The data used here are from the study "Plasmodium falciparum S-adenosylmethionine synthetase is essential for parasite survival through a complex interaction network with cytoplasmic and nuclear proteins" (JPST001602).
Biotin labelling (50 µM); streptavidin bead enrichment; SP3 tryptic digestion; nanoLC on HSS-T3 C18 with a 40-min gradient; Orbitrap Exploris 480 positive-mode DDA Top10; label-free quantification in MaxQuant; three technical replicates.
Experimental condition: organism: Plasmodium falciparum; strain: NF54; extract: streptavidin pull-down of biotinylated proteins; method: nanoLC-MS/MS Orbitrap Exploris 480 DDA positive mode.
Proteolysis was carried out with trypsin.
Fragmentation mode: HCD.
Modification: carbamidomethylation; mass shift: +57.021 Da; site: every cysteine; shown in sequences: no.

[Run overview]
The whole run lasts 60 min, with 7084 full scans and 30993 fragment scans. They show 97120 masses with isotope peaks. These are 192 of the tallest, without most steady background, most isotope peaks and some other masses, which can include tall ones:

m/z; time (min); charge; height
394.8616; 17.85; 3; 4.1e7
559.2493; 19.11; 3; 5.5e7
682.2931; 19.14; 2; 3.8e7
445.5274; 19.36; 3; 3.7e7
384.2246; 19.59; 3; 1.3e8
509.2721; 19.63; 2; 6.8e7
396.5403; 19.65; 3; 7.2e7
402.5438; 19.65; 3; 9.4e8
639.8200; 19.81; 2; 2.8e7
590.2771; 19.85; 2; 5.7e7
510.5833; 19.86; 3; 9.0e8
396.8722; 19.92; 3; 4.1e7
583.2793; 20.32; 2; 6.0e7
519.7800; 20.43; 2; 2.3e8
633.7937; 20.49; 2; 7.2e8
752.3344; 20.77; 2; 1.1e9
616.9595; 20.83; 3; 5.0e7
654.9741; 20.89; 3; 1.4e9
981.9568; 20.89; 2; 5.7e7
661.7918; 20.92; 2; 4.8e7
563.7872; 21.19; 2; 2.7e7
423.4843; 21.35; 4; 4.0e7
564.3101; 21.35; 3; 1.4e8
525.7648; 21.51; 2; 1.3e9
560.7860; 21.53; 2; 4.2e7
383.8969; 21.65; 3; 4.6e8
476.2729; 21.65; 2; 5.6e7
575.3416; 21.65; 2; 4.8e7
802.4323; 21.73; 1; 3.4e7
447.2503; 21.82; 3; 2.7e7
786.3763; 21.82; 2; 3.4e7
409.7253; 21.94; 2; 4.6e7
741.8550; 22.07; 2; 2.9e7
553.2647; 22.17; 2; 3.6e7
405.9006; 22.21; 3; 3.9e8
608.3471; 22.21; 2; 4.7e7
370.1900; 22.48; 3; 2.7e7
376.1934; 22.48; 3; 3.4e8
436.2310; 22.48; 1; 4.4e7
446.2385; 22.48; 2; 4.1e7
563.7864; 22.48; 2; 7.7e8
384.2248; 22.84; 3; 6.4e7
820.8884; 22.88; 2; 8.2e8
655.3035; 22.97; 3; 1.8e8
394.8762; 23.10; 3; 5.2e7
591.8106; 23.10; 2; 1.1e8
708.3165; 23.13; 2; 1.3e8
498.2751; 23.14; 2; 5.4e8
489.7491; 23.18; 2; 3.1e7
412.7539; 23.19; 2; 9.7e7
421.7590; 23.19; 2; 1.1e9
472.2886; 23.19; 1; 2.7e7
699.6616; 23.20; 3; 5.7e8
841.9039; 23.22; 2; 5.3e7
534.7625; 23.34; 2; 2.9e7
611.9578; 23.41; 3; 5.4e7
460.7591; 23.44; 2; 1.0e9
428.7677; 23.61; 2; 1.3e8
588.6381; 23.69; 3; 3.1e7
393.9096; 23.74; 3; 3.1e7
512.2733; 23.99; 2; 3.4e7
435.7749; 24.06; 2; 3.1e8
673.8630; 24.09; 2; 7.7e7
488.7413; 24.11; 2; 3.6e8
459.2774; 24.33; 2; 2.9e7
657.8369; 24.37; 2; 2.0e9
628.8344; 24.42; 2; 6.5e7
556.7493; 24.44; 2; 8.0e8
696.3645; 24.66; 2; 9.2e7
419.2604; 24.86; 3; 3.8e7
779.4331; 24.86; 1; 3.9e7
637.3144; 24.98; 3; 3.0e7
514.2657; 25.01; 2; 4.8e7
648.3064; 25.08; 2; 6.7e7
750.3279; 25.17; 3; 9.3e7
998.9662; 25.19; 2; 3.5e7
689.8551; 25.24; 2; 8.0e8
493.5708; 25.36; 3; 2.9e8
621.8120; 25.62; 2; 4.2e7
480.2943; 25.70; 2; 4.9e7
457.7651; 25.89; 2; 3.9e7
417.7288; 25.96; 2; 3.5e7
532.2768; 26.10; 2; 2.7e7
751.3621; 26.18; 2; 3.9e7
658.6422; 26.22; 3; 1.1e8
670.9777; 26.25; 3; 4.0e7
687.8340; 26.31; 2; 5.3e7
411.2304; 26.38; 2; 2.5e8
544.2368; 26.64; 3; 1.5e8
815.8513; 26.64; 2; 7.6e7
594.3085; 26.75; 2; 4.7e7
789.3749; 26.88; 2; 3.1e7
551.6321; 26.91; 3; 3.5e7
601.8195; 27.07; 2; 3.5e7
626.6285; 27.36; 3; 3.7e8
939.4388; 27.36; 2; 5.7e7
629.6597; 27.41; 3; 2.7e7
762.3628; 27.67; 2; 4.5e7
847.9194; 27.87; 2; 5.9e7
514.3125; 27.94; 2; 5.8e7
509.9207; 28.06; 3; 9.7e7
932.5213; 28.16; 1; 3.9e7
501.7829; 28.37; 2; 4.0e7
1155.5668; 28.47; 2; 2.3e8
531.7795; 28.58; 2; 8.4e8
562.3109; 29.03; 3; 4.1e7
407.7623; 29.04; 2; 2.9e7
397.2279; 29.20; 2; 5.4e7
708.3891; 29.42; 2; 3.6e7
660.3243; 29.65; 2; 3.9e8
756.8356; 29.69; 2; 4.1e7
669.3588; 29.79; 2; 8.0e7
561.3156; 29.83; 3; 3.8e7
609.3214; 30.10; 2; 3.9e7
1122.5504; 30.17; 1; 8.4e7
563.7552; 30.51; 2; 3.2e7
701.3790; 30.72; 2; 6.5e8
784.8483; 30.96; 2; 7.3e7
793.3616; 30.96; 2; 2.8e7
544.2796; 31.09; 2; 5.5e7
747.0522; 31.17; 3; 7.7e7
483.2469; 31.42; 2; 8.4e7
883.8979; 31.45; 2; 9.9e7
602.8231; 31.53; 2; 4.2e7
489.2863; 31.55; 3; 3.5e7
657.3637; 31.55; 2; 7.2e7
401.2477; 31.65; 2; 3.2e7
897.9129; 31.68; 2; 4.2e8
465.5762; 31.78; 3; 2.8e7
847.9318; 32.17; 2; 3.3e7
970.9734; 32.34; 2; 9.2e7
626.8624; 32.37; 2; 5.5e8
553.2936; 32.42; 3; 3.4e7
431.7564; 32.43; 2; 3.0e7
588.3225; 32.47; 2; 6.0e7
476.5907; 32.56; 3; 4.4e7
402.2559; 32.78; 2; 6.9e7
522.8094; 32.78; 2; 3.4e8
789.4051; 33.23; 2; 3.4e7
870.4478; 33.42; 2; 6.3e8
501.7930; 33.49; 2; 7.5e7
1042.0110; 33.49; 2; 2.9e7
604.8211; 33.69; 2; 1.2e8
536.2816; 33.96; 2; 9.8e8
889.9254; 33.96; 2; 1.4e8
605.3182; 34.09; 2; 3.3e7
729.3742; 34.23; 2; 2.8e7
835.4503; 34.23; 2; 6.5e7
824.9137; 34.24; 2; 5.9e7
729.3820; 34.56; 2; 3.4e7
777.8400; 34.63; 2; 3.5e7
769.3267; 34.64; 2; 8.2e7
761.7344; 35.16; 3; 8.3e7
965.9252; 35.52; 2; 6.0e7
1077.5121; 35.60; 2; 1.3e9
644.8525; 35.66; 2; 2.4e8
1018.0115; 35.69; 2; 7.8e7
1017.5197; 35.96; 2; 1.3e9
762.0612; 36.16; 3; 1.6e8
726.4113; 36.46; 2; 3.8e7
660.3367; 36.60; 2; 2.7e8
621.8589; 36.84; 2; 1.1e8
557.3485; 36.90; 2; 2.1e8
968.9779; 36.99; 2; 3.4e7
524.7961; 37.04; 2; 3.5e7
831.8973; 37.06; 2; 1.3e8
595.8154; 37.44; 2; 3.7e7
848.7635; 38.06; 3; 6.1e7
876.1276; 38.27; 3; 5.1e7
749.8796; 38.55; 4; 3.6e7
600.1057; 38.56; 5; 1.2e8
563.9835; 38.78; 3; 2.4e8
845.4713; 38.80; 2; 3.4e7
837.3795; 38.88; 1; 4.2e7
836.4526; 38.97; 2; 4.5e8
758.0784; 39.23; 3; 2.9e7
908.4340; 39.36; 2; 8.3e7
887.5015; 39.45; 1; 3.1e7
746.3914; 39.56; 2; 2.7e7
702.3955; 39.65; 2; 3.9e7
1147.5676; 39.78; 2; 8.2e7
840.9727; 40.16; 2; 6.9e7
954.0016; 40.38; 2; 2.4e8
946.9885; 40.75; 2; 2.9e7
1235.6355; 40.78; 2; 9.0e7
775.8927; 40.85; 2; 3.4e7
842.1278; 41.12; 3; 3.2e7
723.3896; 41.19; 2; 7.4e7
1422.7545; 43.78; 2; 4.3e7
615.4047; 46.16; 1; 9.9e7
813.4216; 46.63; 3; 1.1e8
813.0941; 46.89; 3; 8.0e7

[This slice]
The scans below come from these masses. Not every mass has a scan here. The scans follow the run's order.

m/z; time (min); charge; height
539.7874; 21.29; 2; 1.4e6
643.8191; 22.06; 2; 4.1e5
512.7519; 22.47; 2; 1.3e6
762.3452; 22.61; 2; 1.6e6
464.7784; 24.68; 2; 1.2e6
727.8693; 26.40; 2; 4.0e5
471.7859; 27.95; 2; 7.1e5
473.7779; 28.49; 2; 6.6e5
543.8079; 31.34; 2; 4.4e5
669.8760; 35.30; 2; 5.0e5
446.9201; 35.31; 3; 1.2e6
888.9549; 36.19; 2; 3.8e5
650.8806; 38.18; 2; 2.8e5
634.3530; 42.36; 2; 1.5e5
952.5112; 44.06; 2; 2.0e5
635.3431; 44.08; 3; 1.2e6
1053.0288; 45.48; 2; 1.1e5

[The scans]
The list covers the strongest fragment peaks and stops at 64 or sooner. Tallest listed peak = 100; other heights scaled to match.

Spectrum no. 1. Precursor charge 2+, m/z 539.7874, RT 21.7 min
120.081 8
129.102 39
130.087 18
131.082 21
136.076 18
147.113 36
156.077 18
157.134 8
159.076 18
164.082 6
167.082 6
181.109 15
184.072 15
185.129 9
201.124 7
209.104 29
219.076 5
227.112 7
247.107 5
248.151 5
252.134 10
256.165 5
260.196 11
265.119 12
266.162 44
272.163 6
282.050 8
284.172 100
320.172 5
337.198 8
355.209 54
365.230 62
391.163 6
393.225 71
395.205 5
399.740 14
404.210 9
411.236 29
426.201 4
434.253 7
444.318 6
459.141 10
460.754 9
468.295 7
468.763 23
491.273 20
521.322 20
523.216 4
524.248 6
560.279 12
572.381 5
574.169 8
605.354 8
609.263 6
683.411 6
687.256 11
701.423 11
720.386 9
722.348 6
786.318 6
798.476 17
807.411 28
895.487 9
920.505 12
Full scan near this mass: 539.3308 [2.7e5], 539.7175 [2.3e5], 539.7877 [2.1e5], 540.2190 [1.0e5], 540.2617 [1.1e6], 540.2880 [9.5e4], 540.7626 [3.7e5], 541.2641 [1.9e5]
ID: SALSDLHAHK, probability 98%
Labelled peaks: 147.113 y1 | 284.172 y2 | 355.209 y3 | 605.354 y5 | 720.386 y6 | 807.411 y7 | 404.210 y7++ | 920.505 y8 | 460.754 y8++ | 159.076 b2 | 272.163 b3 | 129.102 y1-H2O | 130.087 y1-NH3 | 266.162 y2-H2O | 337.198 y3-H2O | 395.205 y7-H2O++ | 131.082 a2

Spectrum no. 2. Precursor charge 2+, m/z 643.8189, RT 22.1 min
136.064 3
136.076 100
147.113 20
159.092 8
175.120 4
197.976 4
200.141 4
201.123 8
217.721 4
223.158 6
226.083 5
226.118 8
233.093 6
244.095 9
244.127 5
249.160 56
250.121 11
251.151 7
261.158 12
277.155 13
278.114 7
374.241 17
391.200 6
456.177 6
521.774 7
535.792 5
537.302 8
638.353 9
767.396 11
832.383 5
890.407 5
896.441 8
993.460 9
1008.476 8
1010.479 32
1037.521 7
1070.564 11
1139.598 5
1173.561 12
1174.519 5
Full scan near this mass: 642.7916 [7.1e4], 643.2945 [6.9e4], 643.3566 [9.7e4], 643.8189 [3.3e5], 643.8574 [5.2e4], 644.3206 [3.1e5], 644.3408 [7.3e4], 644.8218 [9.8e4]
ID: LYNEETYLNK, probability 99%
Labelled peaks: 147.113 y1 | 261.158 y2 | 374.241 y3 | 537.302 y4 | 638.353 y5 | 767.396 y6 | 896.441 y7 | 1010.479 y8 | 1173.561 y9 | 277.155 b2 | 391.200 b3 | 244.127 y2-NH3 | 993.460 y8-NH3 | 1008.476 b8-H2O | 249.160 a2 | 226.083 internal NE-H2O | 244.095 internal NE | 250.121 internal YN-CO | 278.114 internal YN | 136.076 imm Y

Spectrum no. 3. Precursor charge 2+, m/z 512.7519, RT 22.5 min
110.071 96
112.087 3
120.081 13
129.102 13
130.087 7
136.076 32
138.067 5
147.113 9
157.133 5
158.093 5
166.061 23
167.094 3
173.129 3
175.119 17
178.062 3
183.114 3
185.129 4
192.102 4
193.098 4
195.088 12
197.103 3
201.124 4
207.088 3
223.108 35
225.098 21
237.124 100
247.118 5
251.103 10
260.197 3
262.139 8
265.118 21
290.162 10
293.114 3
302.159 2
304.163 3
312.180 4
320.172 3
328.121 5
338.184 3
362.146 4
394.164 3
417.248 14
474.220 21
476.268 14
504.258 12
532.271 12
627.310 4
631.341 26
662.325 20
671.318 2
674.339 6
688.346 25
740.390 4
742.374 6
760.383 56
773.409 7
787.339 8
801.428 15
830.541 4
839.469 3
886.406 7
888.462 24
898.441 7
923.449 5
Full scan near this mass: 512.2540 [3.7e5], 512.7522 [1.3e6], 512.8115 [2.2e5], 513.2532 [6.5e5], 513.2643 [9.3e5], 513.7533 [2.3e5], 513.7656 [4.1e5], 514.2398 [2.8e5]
ID: TYEVDLER, probability 99%
Labelled peaks: 175.119 y1 | 304.163 y2 | 417.248 y3 | 532.271 y4 | 631.341 y5 | 760.383 y6 | 923.449 y7 | 265.118 b2 | 394.164 b3 | 158.093 y1-NH3 | 742.374 y6-H2O | 237.124 a2 | 112.087 imm R-NH3 | 136.076 imm Y

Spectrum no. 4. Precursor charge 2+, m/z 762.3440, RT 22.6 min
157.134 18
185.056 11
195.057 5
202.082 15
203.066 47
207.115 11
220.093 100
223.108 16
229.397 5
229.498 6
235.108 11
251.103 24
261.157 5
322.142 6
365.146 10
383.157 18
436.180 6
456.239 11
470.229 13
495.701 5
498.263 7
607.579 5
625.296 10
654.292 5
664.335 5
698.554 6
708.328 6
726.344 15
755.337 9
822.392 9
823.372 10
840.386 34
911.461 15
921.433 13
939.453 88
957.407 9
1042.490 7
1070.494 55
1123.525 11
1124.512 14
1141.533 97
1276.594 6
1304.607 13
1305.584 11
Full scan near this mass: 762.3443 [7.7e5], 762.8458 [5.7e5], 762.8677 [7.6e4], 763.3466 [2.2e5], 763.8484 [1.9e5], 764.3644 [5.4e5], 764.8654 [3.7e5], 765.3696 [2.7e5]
ID: ALDTSHTNVMAYSN, probability 99%
Labelled peaks: 220.093 y2 | 383.157 y3 | 625.296 b6 | 726.344 b7 | 840.386 b8 | 939.453 b9 | 470.229 b9++ | 1070.494 b10 | 1141.533 b11 | 1304.607 b12 | 202.082 y2-H2O | 203.066 y2-NH3 | 365.146 y3-H2O | 436.180 y4-H2O | 708.328 b7-H2O | 1123.525 b11-H2O | 1124.512 b11-NH3 | 157.134 a2 | 911.461 a9 | 1276.594 a12 | 207.115 internal AY-CO | 223.108 internal YS-CO | 235.108 internal AY | 251.103 internal YS | 322.142 internal AYS

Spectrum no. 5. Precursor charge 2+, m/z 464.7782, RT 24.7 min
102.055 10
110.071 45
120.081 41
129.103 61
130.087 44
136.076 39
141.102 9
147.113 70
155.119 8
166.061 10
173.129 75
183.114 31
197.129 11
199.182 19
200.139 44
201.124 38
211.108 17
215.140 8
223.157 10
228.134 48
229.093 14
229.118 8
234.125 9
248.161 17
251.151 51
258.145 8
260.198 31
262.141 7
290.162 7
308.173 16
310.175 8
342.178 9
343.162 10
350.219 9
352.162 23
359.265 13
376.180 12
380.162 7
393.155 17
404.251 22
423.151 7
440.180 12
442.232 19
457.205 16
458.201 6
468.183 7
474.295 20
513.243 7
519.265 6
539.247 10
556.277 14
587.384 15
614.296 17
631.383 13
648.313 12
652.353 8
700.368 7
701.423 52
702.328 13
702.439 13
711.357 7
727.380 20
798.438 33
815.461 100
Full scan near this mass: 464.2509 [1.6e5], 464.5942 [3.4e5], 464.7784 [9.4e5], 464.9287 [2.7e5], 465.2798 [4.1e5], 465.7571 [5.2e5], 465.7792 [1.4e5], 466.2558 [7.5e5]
ID: INNLDVIK, probability 90%; alternatively INNDLVIK, probability 5%
Labelled peaks, assuming the first: 147.113 y1 | 260.198 y2 | 359.265 y3 | 474.295 y4 | 587.384 y5 | 701.423 y6 | 815.461 y7 | 228.134 b2 | 342.178 b3 | 129.103 y1-H2O | 130.087 y1-NH3 | 798.438 y7-NH3 | 211.108 b2-NH3 | 200.139 a2 | 343.162 internal NLD | 442.232 internal NLDV | 457.205 internal NNLD

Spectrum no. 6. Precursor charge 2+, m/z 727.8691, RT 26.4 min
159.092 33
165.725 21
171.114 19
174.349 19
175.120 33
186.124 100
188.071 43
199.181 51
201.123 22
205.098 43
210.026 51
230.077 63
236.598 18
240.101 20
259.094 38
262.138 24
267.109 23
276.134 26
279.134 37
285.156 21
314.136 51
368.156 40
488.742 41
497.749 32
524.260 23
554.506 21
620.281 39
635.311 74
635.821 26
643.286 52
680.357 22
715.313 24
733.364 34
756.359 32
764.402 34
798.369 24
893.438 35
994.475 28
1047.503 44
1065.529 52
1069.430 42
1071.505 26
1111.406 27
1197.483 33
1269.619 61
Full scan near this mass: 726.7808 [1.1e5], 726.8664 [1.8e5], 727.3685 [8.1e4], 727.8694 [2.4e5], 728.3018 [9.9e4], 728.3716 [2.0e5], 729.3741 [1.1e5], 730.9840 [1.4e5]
ID: GKPTDLSIHETAW, probability 99%
Labelled peaks: 205.098 y1 | 276.134 y2 | 643.286 y5 | 756.359 y6 | 1071.505 y9 | 1269.619 y11 | 635.311 y11++ | 186.124 b2 | 314.136 internal PTD | 368.156 internal HET | 159.092 imm W

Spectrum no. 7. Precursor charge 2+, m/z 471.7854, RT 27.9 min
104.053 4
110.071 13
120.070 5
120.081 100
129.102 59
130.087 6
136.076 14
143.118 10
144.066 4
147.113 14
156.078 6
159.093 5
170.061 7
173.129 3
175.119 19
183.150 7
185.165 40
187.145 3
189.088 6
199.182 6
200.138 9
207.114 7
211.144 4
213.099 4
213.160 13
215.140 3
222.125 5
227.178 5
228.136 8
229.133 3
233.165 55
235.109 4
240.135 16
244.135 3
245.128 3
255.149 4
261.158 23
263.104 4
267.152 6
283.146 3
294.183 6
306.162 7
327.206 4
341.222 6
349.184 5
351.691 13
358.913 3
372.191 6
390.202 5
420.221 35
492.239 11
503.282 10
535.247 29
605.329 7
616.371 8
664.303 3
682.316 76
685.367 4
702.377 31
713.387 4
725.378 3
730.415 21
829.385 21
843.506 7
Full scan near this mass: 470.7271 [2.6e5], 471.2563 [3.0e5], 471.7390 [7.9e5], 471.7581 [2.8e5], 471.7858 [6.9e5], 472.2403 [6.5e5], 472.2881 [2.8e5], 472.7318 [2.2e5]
ID: VLNLLENK, probability 99%
Labelled peaks: 147.113 y1 | 261.158 y2 | 390.202 y3 | 503.282 y4 | 616.371 y5 | 730.415 y6 | 843.506 y7 | 213.160 b2 | 327.206 b3 | 129.102 y1-H2O | 130.087 y1-NH3 | 244.135 y2-NH3 | 372.191 y3-H2O | 713.387 y6-NH3 | 185.165 a2

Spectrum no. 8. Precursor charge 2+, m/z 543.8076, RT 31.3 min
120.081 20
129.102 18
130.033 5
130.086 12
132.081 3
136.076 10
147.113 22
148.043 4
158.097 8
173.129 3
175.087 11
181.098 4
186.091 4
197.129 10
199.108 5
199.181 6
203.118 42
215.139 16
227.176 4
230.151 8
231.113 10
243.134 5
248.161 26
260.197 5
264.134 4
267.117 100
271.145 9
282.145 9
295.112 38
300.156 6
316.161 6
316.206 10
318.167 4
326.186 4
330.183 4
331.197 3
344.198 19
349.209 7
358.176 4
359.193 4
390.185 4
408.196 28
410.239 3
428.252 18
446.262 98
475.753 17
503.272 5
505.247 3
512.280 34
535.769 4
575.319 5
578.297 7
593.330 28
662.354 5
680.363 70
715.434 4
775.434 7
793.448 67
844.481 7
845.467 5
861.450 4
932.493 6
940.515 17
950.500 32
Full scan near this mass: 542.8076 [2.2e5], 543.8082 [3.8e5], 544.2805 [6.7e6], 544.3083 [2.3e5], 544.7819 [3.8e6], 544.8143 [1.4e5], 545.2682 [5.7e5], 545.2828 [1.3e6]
ID: EIEDLNLLK, probability 90%
Labelled peaks: 147.113 y1 | 260.197 y2 | 715.434 y6 | 844.481 y7 | 243.134 b2 | 129.102 y1-H2O | 130.086 y1-NH3 | 215.139 a2
Probable co-eluting peptide: M[Oxidation]FLSFPTTK/2 at m/z 544.28, with 248.161 y2 | 295.112 b2 | 349.209 y3 | 408.196 b3 | 446.262 y4 | 593.330 y5 | 680.363 y6 | 793.448 y7 | 940.515 y8

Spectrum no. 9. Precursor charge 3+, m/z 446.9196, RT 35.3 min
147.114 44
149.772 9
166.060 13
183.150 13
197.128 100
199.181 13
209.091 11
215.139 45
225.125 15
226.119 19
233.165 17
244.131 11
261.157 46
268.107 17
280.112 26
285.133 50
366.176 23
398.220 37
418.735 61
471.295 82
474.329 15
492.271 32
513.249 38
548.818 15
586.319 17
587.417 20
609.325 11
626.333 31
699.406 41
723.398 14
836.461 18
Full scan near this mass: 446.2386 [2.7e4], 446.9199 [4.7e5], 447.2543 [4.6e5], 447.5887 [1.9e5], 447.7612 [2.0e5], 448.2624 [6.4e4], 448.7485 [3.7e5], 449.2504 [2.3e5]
ID: ELLFHLDPLNK, probability 99%
Labelled peaks: 147.114 y1 | 261.157 y2 | 471.295 y4 | 586.319 y5 | 699.406 y6 | 836.461 y7 | 418.735 y7++ | 492.271 y8++ | 548.818 y9++ | 244.131 y2-NH3 | 225.125 b2-H2O | 215.139 a2 | 285.133 internal FH | 366.176 internal HLD | 398.220 internal LFH | 513.249 internal FHLD

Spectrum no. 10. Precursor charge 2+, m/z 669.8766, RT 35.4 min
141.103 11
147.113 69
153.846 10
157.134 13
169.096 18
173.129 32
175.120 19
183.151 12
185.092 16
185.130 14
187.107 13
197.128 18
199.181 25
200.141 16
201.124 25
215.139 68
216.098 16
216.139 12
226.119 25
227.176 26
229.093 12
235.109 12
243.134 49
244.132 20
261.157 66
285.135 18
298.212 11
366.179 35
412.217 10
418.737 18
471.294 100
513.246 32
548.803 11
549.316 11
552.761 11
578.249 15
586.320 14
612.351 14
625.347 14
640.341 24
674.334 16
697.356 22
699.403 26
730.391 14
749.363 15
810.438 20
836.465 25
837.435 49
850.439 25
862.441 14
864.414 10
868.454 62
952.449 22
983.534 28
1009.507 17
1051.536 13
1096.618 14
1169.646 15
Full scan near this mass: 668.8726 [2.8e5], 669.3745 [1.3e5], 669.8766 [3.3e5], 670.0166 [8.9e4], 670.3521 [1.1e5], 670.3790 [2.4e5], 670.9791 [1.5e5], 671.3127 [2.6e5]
Same neutral mass as scan 9, in a different charge state and at about the same time. Recurring here: scan 9's y1, y2, y4, y5, y6, y7 and y7++.
ID: ELLFHLDPLNK, probability 99%
Labelled peaks: 147.113 y1 | 261.157 y2 | 471.294 y4 | 586.320 y5 | 699.403 y6 | 836.465 y7 | 418.737 y7++ | 983.534 y8 | 1096.618 y9 | 243.134 b2 | 640.341 b5 | 868.454 b7 | 244.132 y2-NH3 | 850.439 b7-H2O | 215.139 a2 | 612.351 a5 | 199.181 internal LL-CO | 227.176 internal LL | 285.135 internal FH | 366.179 internal HLD | 513.246 internal FHLD
Probable co-eluting peptide: DLKPENIFVDPDTYTLK/3 at m/z 670.02, with 697.356 b6 | 810.438 b7 | 837.435 y7 | 1051.536 y9

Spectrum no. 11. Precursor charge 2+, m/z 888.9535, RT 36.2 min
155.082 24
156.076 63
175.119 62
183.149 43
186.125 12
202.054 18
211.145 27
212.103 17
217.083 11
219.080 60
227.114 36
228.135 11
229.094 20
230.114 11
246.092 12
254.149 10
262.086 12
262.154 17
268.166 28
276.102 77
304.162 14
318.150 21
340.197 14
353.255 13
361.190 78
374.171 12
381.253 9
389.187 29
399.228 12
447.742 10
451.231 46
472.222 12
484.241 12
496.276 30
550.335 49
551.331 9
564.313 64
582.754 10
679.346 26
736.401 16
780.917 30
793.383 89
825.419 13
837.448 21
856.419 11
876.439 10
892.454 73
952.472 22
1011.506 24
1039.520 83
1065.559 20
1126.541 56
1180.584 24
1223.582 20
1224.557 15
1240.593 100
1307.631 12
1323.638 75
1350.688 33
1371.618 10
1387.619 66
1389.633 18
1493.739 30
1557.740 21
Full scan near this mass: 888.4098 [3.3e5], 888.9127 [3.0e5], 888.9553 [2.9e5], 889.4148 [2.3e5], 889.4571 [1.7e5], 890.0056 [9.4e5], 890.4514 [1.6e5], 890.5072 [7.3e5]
ID: SEPLGLDLDTGEPIIAH, probability 99%
Labelled peaks: 156.076 y1 | 227.114 y2 | 340.197 y3 | 550.335 y5 | 736.401 y7 | 837.448 y8 | 952.472 y9 | 1065.559 y10 | 1180.584 y11 | 1350.688 y13 | 780.917 y15++ | 217.083 b2 | 484.241 b5

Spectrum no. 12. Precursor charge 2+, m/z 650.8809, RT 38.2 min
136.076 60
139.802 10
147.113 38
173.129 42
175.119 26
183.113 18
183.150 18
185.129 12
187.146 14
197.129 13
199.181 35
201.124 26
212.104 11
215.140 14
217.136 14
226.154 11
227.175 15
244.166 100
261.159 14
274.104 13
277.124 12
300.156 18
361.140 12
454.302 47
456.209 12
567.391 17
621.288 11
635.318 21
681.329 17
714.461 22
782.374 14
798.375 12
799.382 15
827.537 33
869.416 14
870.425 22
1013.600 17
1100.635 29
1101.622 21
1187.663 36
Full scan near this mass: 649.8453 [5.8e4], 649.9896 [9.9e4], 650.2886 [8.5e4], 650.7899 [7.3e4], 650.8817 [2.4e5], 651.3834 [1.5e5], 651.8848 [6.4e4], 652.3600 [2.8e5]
ID: ISSGELFLPIPK, probability 99%
Labelled peaks: 147.113 y1 | 244.166 y2 | 454.302 y4 | 567.391 y5 | 714.461 y6 | 827.537 y7 | 1013.600 y9 | 1100.635 y10 | 1187.663 y11 | 201.124 b2 | 226.154 y2-H2O | 183.113 b2-H2O | 456.209 b5-H2O | 173.129 a2 | 261.159 internal LF | 274.104 internal SGE | 300.156 internal GEL

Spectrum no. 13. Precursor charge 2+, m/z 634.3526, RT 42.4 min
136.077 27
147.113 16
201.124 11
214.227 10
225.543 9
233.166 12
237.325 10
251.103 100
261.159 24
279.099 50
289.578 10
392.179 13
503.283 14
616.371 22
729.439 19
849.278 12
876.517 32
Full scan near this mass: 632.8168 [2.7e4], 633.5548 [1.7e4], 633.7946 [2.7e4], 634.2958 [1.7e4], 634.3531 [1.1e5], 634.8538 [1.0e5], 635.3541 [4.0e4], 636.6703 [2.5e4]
ID: DYLFLIENLK, probability 99%
Labelled peaks: 147.113 y1 | 503.283 y4 | 616.371 y5 | 729.439 y6 | 876.517 y7 | 279.099 b2 | 392.179 b3 | 251.103 a2 | 233.166 internal LF-CO | 261.159 internal LF | 136.077 imm Y

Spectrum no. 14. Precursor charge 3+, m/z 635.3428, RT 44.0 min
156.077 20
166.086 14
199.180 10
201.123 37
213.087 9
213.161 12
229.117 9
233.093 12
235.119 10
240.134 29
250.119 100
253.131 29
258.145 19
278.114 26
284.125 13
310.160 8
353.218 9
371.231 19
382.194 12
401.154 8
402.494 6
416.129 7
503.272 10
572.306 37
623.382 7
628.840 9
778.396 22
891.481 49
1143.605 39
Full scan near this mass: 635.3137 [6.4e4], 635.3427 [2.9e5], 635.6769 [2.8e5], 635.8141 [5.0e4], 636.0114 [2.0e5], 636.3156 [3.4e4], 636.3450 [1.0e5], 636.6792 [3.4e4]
ID: NYGTVLIPDALLMHLPH, probability 90%
Labelled peaks: 156.077 y1 | 253.131 y2 | 503.272 y4 | 1143.605 y10 | 572.306 y10++ | 628.840 y11++ | 278.114 b2 | 235.119 y2-H2O | 250.119 a2 | 201.123 internal TV | 213.087 internal PD | 213.161 internal VL | 240.134 internal GTV-H2O | 258.145 internal GTV | 284.125 internal PDA | 371.231 internal GTVL | 382.194 internal LMH

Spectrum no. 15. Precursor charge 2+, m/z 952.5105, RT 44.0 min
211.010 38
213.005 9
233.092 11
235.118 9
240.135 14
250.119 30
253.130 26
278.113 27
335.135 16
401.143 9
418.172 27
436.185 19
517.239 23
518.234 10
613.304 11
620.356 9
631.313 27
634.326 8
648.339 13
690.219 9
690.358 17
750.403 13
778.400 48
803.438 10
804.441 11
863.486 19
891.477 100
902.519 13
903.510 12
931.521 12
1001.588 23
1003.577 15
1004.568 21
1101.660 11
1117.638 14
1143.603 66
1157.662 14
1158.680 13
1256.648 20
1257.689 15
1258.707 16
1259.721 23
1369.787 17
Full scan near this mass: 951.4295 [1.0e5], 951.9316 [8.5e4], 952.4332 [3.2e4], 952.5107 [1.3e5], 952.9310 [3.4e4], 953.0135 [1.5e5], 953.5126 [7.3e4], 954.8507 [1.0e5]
Same neutral mass as scan 14, in a different charge state and at about the same time. Recurring here: scan 14's b2, y2 and y10.
ID: NYGTVLIPDALLMHLPH, probability 99%
Labelled peaks: 253.130 y2 | 931.521 y8 | 1143.603 y10 | 278.113 b2 | 335.135 b3 | 436.185 b4 | 648.339 b6 | 235.118 y2-H2O | 418.172 b4-H2O | 517.239 b5-H2O | 631.313 b6-NH3 | 250.119 a2

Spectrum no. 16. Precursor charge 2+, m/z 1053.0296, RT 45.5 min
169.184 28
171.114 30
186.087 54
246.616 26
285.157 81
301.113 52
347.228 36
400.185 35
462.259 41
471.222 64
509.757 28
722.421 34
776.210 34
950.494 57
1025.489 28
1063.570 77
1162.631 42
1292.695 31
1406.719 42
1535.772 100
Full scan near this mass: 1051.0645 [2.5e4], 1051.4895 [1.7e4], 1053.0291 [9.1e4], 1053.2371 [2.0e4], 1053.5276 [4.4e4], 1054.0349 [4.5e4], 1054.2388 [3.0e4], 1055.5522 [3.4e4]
ID: AVNADVEDEVLNNFIDSLK, probability 99%
Labelled peaks: 347.228 y3 | 462.259 y4 | 722.421 y6 | 950.494 y8 | 1063.570 y9 | 1162.631 y10 | 1406.719 y12 | 1535.772 y13 | 171.114 b2 | 285.157 b3 | 471.222 b5 | 186.087 internal NA | 301.113 internal NAD | 400.185 internal VNAD

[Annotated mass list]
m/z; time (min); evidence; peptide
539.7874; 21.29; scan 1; SALSDLHAHK
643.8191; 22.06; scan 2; LYNEETYLNK
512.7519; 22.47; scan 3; TYEVDLER
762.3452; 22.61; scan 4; ALDTSHTNVMAYSN
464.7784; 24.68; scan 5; INNLDVIK
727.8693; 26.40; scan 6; GKPTDLSIHETAW
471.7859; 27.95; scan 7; VLNLLENK
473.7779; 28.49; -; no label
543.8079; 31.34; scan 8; EIEDLNLLK
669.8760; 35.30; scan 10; ELLFHLDPLNK
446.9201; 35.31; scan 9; ELLFHLDPLNK
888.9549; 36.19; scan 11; SEPLGLDLDTGEPIIAH
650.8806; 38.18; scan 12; ISSGELFLPIPK
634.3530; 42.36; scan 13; DYLFLIENLK
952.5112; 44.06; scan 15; NYGTVLIPDALLMHLPH
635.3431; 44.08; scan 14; NYGTVLIPDALLMHLPH
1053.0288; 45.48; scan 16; AVNADVEDEVLNNFIDSLK